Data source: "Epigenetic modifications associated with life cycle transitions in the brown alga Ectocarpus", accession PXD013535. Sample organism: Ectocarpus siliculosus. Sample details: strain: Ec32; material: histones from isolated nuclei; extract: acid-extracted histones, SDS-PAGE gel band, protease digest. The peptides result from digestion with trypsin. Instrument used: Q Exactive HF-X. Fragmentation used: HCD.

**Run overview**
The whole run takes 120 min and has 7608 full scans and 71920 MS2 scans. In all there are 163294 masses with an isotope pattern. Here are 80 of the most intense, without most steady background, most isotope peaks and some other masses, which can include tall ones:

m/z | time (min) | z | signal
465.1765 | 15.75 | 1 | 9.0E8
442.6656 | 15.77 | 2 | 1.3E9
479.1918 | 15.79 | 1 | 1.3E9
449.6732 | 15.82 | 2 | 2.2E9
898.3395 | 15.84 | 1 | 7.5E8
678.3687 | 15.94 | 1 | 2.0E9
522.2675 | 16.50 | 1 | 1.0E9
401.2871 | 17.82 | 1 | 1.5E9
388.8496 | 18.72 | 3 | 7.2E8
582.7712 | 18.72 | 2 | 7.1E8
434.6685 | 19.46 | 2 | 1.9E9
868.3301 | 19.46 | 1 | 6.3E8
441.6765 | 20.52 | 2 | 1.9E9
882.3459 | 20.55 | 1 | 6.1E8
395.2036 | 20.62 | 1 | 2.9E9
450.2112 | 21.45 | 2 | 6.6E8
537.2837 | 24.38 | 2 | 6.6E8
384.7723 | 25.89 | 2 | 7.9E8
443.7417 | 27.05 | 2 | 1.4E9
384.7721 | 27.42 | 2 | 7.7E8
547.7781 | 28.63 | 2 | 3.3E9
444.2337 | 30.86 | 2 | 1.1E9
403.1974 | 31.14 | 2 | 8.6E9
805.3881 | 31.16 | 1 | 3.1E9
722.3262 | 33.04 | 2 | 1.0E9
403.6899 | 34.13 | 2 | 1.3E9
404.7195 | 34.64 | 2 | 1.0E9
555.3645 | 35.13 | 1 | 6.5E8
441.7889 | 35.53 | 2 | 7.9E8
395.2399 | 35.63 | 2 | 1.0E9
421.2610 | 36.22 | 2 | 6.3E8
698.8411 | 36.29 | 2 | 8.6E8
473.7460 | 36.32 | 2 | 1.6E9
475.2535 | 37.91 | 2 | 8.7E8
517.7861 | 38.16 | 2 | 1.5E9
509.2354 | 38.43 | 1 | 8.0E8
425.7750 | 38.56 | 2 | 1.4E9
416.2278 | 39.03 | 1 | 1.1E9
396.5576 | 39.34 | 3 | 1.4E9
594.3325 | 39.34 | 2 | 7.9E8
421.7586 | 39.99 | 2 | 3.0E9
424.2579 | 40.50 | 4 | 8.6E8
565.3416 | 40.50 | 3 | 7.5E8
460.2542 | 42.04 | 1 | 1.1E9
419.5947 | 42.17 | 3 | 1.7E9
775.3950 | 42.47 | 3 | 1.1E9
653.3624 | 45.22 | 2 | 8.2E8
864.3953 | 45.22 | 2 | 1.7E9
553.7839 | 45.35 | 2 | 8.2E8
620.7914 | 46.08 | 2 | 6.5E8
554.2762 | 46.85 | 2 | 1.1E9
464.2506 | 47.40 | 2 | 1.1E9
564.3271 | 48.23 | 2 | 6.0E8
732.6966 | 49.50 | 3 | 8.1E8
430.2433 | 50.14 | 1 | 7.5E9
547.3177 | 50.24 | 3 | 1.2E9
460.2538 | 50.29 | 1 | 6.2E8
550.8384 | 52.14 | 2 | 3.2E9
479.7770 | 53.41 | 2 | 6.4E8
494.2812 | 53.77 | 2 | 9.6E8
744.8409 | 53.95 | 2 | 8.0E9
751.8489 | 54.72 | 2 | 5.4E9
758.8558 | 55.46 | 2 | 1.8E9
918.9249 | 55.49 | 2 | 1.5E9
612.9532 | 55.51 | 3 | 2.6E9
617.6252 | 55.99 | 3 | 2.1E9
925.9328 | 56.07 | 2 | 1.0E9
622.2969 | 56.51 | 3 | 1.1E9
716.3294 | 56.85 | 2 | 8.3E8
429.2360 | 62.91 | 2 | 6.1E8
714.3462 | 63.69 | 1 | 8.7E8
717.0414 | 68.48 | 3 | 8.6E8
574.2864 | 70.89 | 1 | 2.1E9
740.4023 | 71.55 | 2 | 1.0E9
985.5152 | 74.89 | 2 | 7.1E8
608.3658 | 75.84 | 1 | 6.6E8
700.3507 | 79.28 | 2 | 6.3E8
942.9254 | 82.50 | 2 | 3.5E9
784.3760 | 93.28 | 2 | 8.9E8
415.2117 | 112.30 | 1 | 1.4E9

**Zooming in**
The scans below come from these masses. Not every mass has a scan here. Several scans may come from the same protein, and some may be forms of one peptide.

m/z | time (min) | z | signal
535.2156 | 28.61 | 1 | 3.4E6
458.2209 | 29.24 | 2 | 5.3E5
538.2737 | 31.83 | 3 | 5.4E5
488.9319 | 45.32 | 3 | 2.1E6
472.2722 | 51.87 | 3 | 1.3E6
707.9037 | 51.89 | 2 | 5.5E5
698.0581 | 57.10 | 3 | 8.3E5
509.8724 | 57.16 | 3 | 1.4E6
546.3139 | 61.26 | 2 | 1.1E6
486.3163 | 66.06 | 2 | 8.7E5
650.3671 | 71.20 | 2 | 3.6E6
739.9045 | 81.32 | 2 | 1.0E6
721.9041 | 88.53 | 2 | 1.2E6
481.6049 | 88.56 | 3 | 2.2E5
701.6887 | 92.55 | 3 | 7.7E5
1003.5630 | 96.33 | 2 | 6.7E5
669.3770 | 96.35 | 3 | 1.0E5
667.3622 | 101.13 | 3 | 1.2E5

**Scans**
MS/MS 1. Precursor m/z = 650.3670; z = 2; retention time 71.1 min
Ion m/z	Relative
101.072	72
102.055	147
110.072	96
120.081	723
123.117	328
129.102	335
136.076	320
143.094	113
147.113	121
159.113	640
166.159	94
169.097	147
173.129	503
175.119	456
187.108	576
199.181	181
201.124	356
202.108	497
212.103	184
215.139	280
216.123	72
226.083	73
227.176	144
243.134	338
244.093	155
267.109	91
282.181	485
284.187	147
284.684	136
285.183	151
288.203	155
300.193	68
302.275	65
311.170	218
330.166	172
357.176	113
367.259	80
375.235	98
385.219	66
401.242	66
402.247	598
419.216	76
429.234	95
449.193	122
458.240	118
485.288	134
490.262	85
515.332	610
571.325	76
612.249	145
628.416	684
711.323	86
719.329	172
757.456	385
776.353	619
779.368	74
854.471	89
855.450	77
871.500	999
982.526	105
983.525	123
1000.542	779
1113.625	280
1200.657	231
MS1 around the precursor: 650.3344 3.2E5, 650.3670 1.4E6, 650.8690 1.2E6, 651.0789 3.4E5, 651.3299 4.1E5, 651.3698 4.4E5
Possible sequences:
- VSLENELINLR (99%)
From: Uncharacterized protein (Esi_0279_0008, D7FUT2)
Explained peaks: 102.055 immonium E; 159.113 a2; 169.097 b2-H2O; 173.129 int(SL-CO); 175.119 y1; 187.108 b2; 199.181 int(LI-CO); 201.124 int(SL); 215.139 int(LE-CO); 226.083 int(EN-H2O); 227.176 int(LI); 243.134 int(LE); 244.093 int(EN); 282.181 b3-H2O; 288.203 y2; 300.193 b3; 330.166 int(SLE); 357.176 int(LEN); 385.219 y3-NH3; 401.242 a4; 402.247 y3; 429.234 b4; 515.332 y4; 628.416 y5; 757.456 y6; 854.471 y7-NH3; 871.500 y7; 982.526 y8-H2O; 983.525 y8-NH3; 1000.542 y8; 1113.625 y9; 1200.657 y10
Probable second peptide in the scan: SVPNVFIGGTSIGGGDDTVR, 3+, precursor 650.00. Ions: 375.235 y3; 490.262 y4; 719.329 y7; 776.353 y8

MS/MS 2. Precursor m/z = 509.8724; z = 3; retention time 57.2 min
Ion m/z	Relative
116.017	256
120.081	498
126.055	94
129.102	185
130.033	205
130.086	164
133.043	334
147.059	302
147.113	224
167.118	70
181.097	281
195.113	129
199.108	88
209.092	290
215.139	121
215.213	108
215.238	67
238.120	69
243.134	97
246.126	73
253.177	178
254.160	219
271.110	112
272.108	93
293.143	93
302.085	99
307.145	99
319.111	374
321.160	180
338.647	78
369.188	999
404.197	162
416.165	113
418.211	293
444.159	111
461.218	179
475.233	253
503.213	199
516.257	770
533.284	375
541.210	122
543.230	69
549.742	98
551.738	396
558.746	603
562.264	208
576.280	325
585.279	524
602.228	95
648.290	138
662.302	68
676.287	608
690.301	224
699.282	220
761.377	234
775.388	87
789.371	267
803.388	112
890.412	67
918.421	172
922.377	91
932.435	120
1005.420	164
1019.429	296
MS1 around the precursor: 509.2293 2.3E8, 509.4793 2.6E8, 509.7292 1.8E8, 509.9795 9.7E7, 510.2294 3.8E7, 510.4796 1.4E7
Possible sequences: no peptide assigned

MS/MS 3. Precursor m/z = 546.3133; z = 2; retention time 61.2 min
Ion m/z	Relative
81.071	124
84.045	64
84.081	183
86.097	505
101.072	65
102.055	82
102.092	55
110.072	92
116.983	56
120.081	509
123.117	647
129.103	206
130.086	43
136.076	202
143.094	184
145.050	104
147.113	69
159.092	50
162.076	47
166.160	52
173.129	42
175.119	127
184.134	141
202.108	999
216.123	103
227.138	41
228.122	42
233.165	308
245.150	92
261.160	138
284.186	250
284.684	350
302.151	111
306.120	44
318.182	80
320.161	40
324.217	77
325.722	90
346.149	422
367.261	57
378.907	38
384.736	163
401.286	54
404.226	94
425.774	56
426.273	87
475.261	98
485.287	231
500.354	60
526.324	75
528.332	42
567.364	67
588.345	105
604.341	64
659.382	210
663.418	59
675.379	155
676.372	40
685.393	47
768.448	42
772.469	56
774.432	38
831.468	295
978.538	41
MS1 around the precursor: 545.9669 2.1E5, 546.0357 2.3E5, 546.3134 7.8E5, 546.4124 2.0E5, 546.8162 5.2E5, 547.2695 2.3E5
Possible sequences:
- LFGVANLTTR (85%)
From: Mx2, Mx-like dynamin-related GTPase (Mx2, D8LCF6)
Explained peaks: 86.097 immonium L/I; 120.081 immonium F; 175.119 y1; 233.165 a2; 261.160 b2; 318.182 b3; 604.341 y5; 675.379 y6; 831.468 y8; 978.538 y9

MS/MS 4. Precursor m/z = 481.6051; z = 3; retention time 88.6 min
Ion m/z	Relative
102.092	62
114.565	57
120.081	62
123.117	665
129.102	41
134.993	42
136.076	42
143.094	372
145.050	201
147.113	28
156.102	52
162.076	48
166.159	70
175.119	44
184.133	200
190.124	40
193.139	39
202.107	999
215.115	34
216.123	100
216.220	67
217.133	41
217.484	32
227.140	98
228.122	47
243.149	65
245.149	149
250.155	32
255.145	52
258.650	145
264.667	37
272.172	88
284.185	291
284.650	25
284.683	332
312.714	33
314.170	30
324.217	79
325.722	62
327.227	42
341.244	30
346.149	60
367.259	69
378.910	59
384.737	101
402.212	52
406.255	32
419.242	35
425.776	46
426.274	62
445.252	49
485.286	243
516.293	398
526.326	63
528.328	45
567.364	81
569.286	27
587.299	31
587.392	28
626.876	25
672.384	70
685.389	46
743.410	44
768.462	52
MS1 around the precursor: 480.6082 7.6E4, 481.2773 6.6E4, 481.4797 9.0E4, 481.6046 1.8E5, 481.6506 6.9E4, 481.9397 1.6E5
Possible sequences:
- SSVLEALAGVPFPR (99%)
From: Mx2, Mx-like dynamin-related GTPase (Mx2, D8LCF6)
Explained peaks: 120.081 immonium F; 175.119 y1; 255.145 y2-NH3; 258.650 y4^2; 272.172 y2; 402.212 y3-NH3; 419.242 y3; 516.293 y4; 569.286 b6-H2O; 587.299 b6; 672.384 y6; 743.410 y7

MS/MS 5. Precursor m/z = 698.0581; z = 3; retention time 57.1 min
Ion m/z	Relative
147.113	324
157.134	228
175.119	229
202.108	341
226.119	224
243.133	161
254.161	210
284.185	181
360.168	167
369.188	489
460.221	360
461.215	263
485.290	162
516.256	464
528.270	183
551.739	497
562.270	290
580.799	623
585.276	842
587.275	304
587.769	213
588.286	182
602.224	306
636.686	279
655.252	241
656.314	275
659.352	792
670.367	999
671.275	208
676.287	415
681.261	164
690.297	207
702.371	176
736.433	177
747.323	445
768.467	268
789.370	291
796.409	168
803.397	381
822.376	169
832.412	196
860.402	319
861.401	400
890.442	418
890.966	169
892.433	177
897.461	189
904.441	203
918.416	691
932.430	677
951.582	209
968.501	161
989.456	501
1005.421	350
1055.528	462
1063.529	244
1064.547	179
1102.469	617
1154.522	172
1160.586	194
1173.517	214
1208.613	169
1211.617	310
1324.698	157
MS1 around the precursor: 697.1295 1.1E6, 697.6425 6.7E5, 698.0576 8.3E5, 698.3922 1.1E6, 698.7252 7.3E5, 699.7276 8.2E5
Possible sequences:
- ALKGLEGVIGVSATHPTWQK (90%)
From: Glutathione S-transferase (GST, D7FPZ8)
Explained peaks: 147.113 y1; 157.134 a2; 528.270 y9^2; 636.686 y18^3; 659.352 y5; 768.467 b8; 796.409 y6; 897.461 y7; 968.501 y8; 1055.528 y9; 1211.617 y11; 1324.698 y12

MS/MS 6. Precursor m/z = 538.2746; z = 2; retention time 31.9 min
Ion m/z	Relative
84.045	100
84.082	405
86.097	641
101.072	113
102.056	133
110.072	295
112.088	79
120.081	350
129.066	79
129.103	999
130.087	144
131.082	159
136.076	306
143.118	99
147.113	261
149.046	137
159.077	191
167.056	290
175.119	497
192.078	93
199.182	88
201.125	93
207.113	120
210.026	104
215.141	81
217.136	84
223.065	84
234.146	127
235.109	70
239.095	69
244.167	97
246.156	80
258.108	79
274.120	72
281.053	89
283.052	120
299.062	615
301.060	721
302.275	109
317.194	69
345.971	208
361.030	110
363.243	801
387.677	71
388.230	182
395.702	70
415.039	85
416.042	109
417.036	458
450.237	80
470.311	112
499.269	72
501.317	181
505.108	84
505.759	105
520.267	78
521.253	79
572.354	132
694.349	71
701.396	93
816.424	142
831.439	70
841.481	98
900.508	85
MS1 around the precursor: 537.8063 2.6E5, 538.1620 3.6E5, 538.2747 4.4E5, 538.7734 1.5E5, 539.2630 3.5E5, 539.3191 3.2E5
Possible sequences:
- ASTDEALAAAR (99%)
From: Alpha/beta hydrolase fold-5 domain-containing protein (Esi_0033_0108, D7FXM1)
Explained peaks: 84.045 immonium E-H2O; 86.097 immonium L/I; 102.056 immonium E; 112.088 immonium R-NH3; 131.082 a2; 159.077 b2; 175.119 y1; 246.156 y2; 317.194 y3; 388.230 y4; 450.237 y9-H2O^2; 501.317 y5; 572.354 y6; 701.396 y7; 816.424 y8

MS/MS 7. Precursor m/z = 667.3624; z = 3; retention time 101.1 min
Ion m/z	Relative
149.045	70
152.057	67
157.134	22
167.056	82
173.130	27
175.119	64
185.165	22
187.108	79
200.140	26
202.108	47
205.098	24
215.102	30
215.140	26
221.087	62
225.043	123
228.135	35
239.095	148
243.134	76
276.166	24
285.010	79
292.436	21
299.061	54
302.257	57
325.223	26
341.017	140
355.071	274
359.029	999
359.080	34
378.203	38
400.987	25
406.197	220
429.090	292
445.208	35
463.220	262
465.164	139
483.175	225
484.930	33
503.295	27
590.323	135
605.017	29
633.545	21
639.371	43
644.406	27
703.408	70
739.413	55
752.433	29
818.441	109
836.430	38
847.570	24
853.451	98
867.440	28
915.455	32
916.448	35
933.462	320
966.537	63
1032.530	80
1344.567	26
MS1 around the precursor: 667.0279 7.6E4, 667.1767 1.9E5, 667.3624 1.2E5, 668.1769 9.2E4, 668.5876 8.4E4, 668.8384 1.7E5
Possible sequences:
- DVKPWLNLVDDLSNLTR at M+2 (99%)
From: Mx2, Mx-like dynamin-related GTPase (Mx2, D8LCF6)
Explained peaks: 175.119 y1; 187.108 a2; 215.102 b2; 276.166 y2; 325.223 int(VKP); 503.295 y4; 590.323 y5; 703.408 y6; 739.413 b6; 818.441 y7; 836.430 b7-NH3; 853.451 b7; 915.455 y8-H2O; 933.462 y8; 966.537 b8; 1032.530 y9

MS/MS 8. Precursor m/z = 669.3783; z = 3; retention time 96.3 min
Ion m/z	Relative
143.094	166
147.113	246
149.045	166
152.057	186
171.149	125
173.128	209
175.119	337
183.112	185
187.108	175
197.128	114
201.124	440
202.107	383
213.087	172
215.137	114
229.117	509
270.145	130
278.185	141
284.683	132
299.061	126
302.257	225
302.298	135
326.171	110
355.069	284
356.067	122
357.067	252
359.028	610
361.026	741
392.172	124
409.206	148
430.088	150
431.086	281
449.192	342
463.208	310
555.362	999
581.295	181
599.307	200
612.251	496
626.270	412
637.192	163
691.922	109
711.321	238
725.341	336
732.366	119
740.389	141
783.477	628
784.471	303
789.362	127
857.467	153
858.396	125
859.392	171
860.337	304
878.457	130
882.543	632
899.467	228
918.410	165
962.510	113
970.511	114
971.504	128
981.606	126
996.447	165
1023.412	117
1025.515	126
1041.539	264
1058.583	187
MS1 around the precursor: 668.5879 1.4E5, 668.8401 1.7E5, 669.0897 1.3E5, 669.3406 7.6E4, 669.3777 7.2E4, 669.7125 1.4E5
Possible sequences:
- LSSPDVPDLTVVDLPGIIR (90%)
From: Mx2, Mx-like dynamin-related GTPase (Mx2, D8LCF6)
Explained peaks: 173.128 a2; 175.119 y1; 183.112 b2-H2O; 201.124 b2; 270.145 b3-H2O; 278.185 y5^2; 326.171 int(PDL); 409.206 int(PDVP); 555.362 y5; 581.295 b6-H2O; 599.307 b6; 783.477 y7; 882.543 y8; 981.606 y9; 1025.515 b10

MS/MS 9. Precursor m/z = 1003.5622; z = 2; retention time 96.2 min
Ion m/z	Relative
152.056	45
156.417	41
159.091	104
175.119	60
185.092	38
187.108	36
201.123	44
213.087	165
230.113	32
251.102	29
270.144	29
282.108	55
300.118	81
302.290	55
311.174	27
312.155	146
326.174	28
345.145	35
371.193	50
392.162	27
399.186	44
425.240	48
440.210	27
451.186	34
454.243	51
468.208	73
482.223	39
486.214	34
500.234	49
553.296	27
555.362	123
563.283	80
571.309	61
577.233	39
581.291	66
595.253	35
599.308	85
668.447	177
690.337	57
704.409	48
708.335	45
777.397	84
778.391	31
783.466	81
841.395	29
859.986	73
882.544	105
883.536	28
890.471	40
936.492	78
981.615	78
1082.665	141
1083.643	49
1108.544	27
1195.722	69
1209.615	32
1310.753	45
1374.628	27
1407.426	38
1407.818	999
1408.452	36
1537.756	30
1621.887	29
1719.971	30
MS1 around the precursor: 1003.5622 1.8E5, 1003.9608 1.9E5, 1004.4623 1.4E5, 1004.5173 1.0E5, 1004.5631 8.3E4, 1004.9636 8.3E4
The same neutral mass as scan 8, in a different charge state and at about the same time. Shared peaks include that scan's b2, b6, y1, y5, y7, y8 and y9.
Possible sequences:
- LSSPDVPDLTVVDLPGIIR (99%)
From: Mx2, Mx-like dynamin-related GTPase (Mx2, D8LCF6)
Explained peaks: 175.119 y1; 185.092 int(SP); 201.123 b2; 213.087 int(PD); 270.144 b3-H2O; 282.108 int(SPD-H2O); 300.118 int(SPD); 312.155 int(PDV); 399.186 int(SPDV); 425.240 int(VPDL); 482.223 b5-H2O; 500.234 b5; 555.362 y5; 571.309 a6; 581.291 b6-H2O; 599.308 b6; 668.447 y6; 704.409 y13^2; 783.466 y7; 859.986 y16^2; 882.544 y8; 981.615 y9; 1082.665 y10; 1195.722 y11; 1310.753 y12; 1407.818 y13; 1621.887 y15

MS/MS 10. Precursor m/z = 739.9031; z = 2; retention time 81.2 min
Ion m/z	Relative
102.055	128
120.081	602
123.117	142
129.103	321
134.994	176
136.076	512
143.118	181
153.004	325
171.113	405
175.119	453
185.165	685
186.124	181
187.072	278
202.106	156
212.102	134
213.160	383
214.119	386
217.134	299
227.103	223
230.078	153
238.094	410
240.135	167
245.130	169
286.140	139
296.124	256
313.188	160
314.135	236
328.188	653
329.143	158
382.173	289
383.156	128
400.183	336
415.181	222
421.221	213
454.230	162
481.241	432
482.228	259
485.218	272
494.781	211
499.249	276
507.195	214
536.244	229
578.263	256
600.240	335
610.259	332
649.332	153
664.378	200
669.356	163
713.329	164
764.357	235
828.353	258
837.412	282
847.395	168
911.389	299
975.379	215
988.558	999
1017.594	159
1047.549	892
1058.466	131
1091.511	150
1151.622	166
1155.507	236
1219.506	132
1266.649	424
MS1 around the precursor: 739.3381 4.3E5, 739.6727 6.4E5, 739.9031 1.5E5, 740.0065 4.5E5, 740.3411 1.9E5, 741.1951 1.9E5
Possible sequences:
- LVDYPNILNYVR (90%)
From: Glutathione S-transferase (GST, D7FPZ8)
Explained peaks: 136.076 immonium Y; 175.119 y1; 185.165 a2; 213.160 b2; 328.188 b3; 494.781 y8^2; 664.378 y5; 988.558 y8; 1151.622 y9; 1266.649 y10
Probable second peptide in the scan: EGVNVVAVNDPFM(+15.99)DIDYM(+15.99)R, 3+, precursor 739.34. Ions: 187.072 b2; 286.140 b3; 400.183 b4; 485.218 y3; 499.249 b5; 669.356 b7; 713.329 y5; 828.353 y6; 1219.506 y9

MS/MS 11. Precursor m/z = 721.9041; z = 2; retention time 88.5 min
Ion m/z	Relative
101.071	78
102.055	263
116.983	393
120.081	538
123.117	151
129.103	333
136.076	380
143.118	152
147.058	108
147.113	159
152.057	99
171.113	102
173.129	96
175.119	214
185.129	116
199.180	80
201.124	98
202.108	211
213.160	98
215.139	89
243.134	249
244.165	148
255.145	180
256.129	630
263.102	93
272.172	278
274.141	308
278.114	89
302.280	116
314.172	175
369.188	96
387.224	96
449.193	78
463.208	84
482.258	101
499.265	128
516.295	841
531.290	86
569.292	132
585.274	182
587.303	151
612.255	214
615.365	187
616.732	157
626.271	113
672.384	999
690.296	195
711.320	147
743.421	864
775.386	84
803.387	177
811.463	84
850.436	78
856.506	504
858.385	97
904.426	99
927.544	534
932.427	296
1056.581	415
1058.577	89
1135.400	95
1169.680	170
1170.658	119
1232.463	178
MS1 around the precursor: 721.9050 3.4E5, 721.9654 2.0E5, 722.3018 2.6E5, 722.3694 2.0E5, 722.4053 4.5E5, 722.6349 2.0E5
Same neutral mass as scan 4, in a different charge state and at about the same time. The peaks in common include that scan's b6, y1, y2, y4, y6 and y7.
Possible sequences:
- SSVLEALAGVPFPR (99%)
From: Mx2, Mx-like dynamin-related GTPase (Mx2, D8LCF6)
Explained peaks: 102.055 immonium E; 120.081 immonium F; 175.119 y1; 185.129 int(AL); 213.160 int(VL); 215.139 int(LE-CO); 243.134 int(LE); 255.145 y2-NH3; 256.129 b3-H2O; 272.172 y2; 274.141 b3; 314.172 int(LEA); 387.224 b4; 499.265 y4-NH3; 516.295 y4; 569.292 b6-H2O; 587.303 b6; 615.365 y5; 672.384 y6; 743.421 y7; 856.506 y8; 927.544 y9; 1056.581 y10; 1169.680 y11

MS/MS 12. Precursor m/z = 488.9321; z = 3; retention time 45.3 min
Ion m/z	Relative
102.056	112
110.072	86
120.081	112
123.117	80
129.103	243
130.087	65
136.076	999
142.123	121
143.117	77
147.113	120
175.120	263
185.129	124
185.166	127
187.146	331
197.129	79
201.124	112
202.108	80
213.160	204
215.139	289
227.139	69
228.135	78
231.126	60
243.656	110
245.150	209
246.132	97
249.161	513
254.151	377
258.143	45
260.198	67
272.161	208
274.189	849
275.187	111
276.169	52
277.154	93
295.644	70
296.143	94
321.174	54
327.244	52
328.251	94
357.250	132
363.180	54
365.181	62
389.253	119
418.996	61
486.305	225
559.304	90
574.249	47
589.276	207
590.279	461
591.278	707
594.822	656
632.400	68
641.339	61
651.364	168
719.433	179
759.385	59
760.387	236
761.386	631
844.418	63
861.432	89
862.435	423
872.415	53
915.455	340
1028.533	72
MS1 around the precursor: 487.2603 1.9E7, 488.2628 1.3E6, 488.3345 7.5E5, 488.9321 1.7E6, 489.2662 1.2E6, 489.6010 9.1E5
Possible sequences:
- YLAGDRVTLSDVR (75%)
From: Glutathione S-transferase (GST, D7FPZ8), if the peptide is right
Explained peaks: 136.076 immonium Y; 175.120 y1; 249.161 a2; 274.189 y2; 277.154 b2; 559.304 y10^2; 594.822 y11^2; 651.364 y12^2

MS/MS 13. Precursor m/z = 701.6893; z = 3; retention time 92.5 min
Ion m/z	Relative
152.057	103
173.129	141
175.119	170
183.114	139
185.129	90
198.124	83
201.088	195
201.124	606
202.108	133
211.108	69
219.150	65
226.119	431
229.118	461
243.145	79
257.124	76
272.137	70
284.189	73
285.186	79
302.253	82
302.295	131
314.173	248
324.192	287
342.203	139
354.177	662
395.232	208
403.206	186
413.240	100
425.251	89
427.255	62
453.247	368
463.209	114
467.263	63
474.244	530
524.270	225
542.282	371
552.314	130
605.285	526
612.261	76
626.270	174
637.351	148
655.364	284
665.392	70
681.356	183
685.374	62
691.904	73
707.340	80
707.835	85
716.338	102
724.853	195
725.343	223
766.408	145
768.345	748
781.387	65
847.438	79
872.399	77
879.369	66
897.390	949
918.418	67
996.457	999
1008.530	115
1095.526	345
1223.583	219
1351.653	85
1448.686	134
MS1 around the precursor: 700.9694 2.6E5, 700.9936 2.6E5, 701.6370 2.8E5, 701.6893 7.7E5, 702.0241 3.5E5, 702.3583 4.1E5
Possible sequences:
- EVLAEIPQQVVEYMANNR (99%)
From: a variant or close relative of N/a (Copine, D7FXN0)
Explained peaks: 175.119 y1; 185.129 int(LA); 198.124 int(PQ-CO); 201.088 int(AE); 201.124 a2; 202.108 y3^2; 211.108 b2-H2O; 226.119 int(PQ); 229.118 b2; 257.124 int(QQ); 272.137 y2-NH3; 314.173 int(LAE); 324.192 b3-H2O; 342.203 b3; 354.177 int(PQQ); 395.232 b4-H2O; 403.206 y3; 413.240 b4; 427.255 int(LAEI); 453.247 int(PQQV); 467.263 int(IPQQ); 474.244 y4; 524.270 b5-H2O; 542.282 b5; 552.314 int(PQQVV); 605.285 y5; 637.351 b6-H2O; 655.364 b6; 681.356 int(PQQVVE); 716.338 y12-NH3^2; 724.853 y12^2; 768.345 y6; 781.387 y13^2; 879.369 y7-H2O; 897.390 y7; 996.457 y8; 1008.530 b9; 1095.526 y9; 1223.583 y10; 1351.653 y11; 1448.686 y12

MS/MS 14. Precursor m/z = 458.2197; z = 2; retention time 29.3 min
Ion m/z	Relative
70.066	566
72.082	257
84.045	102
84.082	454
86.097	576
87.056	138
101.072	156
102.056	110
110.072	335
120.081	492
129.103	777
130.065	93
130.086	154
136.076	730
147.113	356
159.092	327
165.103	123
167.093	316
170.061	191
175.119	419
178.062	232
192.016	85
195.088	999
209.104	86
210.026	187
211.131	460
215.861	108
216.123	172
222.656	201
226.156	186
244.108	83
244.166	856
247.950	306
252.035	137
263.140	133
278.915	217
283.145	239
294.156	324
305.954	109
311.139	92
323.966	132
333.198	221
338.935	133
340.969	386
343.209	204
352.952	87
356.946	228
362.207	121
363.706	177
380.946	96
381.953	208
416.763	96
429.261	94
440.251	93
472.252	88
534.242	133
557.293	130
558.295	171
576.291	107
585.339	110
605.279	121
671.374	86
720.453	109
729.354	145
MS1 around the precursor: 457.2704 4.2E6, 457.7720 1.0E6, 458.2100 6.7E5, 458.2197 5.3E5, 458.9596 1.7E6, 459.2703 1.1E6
Possible sequences:
- WGAEEPAR (90%)
From: Uncharacterized protein (Esi_0006_0120, D8LQH9)
Explained peaks: 70.066 immonium P; 84.045 immonium E-H2O; 102.056 immonium E; 159.092 immonium W; 175.119 y1; 244.108 b2; 343.209 y3; 472.252 y4; 729.354 y7

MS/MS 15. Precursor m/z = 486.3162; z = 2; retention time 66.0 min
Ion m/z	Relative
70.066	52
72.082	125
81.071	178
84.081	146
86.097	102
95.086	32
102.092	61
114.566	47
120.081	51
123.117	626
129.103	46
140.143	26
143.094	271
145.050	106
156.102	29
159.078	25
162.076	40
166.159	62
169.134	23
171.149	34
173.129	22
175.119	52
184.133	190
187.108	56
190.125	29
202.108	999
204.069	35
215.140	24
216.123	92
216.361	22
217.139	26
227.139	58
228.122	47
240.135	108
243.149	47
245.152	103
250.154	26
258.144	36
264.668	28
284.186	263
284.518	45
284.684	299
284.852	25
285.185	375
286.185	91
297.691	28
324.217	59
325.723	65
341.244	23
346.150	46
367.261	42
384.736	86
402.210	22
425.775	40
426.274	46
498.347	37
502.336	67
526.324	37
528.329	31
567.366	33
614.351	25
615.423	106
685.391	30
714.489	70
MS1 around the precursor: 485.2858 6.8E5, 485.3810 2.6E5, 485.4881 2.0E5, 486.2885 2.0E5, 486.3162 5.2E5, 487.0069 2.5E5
Possible sequences:
- GTVVLTLLR (90%)
From: Mx2, Mx-like dynamin-related GTPase (Mx2, D8LCF6)
Explained peaks: 72.082 immonium V; 86.097 immonium L/I; 159.078 b2; 175.119 y1; 240.135 b3-H2O; 258.144 b3; 502.336 y4; 615.423 y5; 714.489 y6

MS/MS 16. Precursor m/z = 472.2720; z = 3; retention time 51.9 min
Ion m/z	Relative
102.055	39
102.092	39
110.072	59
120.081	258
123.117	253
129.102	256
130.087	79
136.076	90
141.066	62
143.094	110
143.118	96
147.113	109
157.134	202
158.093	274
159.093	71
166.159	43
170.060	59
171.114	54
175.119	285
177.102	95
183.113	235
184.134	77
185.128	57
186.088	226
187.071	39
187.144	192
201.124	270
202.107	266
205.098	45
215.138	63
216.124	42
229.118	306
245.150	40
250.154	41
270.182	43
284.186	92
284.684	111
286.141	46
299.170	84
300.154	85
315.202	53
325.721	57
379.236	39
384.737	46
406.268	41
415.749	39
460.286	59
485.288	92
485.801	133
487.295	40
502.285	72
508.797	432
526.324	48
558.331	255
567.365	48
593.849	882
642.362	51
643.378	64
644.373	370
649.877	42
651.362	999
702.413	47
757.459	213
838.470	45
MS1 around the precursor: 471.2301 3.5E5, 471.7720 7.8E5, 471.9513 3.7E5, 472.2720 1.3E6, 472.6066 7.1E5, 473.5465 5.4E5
Possible sequences:
- IDAVASRLETAIR (99%)
From: Uncharacterized protein (Esi_0279_0008, D7FUT2)
Explained peaks: 102.055 immonium E; 143.118 int(AV-CO); 157.134 int(AI-CO); 158.093 y1-NH3; 171.114 int(AV); 175.119 y1; 185.128 int(AI); 187.071 int(DA); 201.124 a2; 229.118 b2; 286.141 int(DAV); 300.154 b3; 460.286 y4; 508.797 y9^2; 558.331 y10^2; 593.849 y11^2; 642.362 y12-H2O^2; 651.362 y12^2; 702.413 y6

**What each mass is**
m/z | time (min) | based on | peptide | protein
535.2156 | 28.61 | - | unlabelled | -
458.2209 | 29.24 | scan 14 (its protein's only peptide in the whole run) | WGAEEPAR | Uncharacterized protein (D8LQH9) (rests on one peptide)
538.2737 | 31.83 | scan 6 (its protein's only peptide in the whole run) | ASTDEALAAAR | Alpha/beta hydrolase fold-5 domain-containing protein (D7FXM1) (rests on one peptide)
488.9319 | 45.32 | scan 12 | YLAGDRVTLSDVR (uncertain) | GST, if the peptide is right
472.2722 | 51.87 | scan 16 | IDAVASRLETAIR | Uncharacterized protein (D7FUT2)
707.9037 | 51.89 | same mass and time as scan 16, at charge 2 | IDAVASRLETAIR | Uncharacterized protein (D7FUT2)
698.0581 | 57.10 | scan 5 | ALKGLEGVIGVSATHPTWQK | GST
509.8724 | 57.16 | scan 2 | unlabelled | -
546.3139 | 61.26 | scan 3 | LFGVANLTTR | Mx2
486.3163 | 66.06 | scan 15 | GTVVLTLLR | Mx2
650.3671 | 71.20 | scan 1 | VSLENELINLR | Uncharacterized protein (D7FUT2)
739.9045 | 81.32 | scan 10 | LVDYPNILNYVR | GST
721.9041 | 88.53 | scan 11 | SSVLEALAGVPFPR | Mx2
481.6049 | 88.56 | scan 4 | SSVLEALAGVPFPR | Mx2
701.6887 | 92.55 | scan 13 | EVLAEIPQQVVEYMANNR | a variant or close relative of Copine
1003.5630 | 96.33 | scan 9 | LSSPDVPDLTVVDLPGIIR | Mx2
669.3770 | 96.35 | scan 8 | LSSPDVPDLTVVDLPGIIR | Mx2
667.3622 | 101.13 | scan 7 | DVKPWLNLVDDLSNLTR at M+2 | Mx2

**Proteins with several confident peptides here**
- Scans 1 and 16: 2 peptides of Uncharacterized protein (Esi_0279_0008, D7FUT2). These scans cover residues 5-15 and 75-87 of its 208 residues.
- Scans 3, 4, 7, 8, 9, 11 and 15: 5 peptides of Mx2, Mx-like dynamin-related GTPase (Mx2, D8LCF6). These scans cover residues 35-51, 71-84, 156-174, 306-315 and 758-766 of its 769 residues.
- Scans 5 and 10: 2 peptides of Glutathione S-transferase (GST, D7FPZ8). These scans cover residues 62-81 and 284-295 of its 351 residues. Scan 12 may belong here too.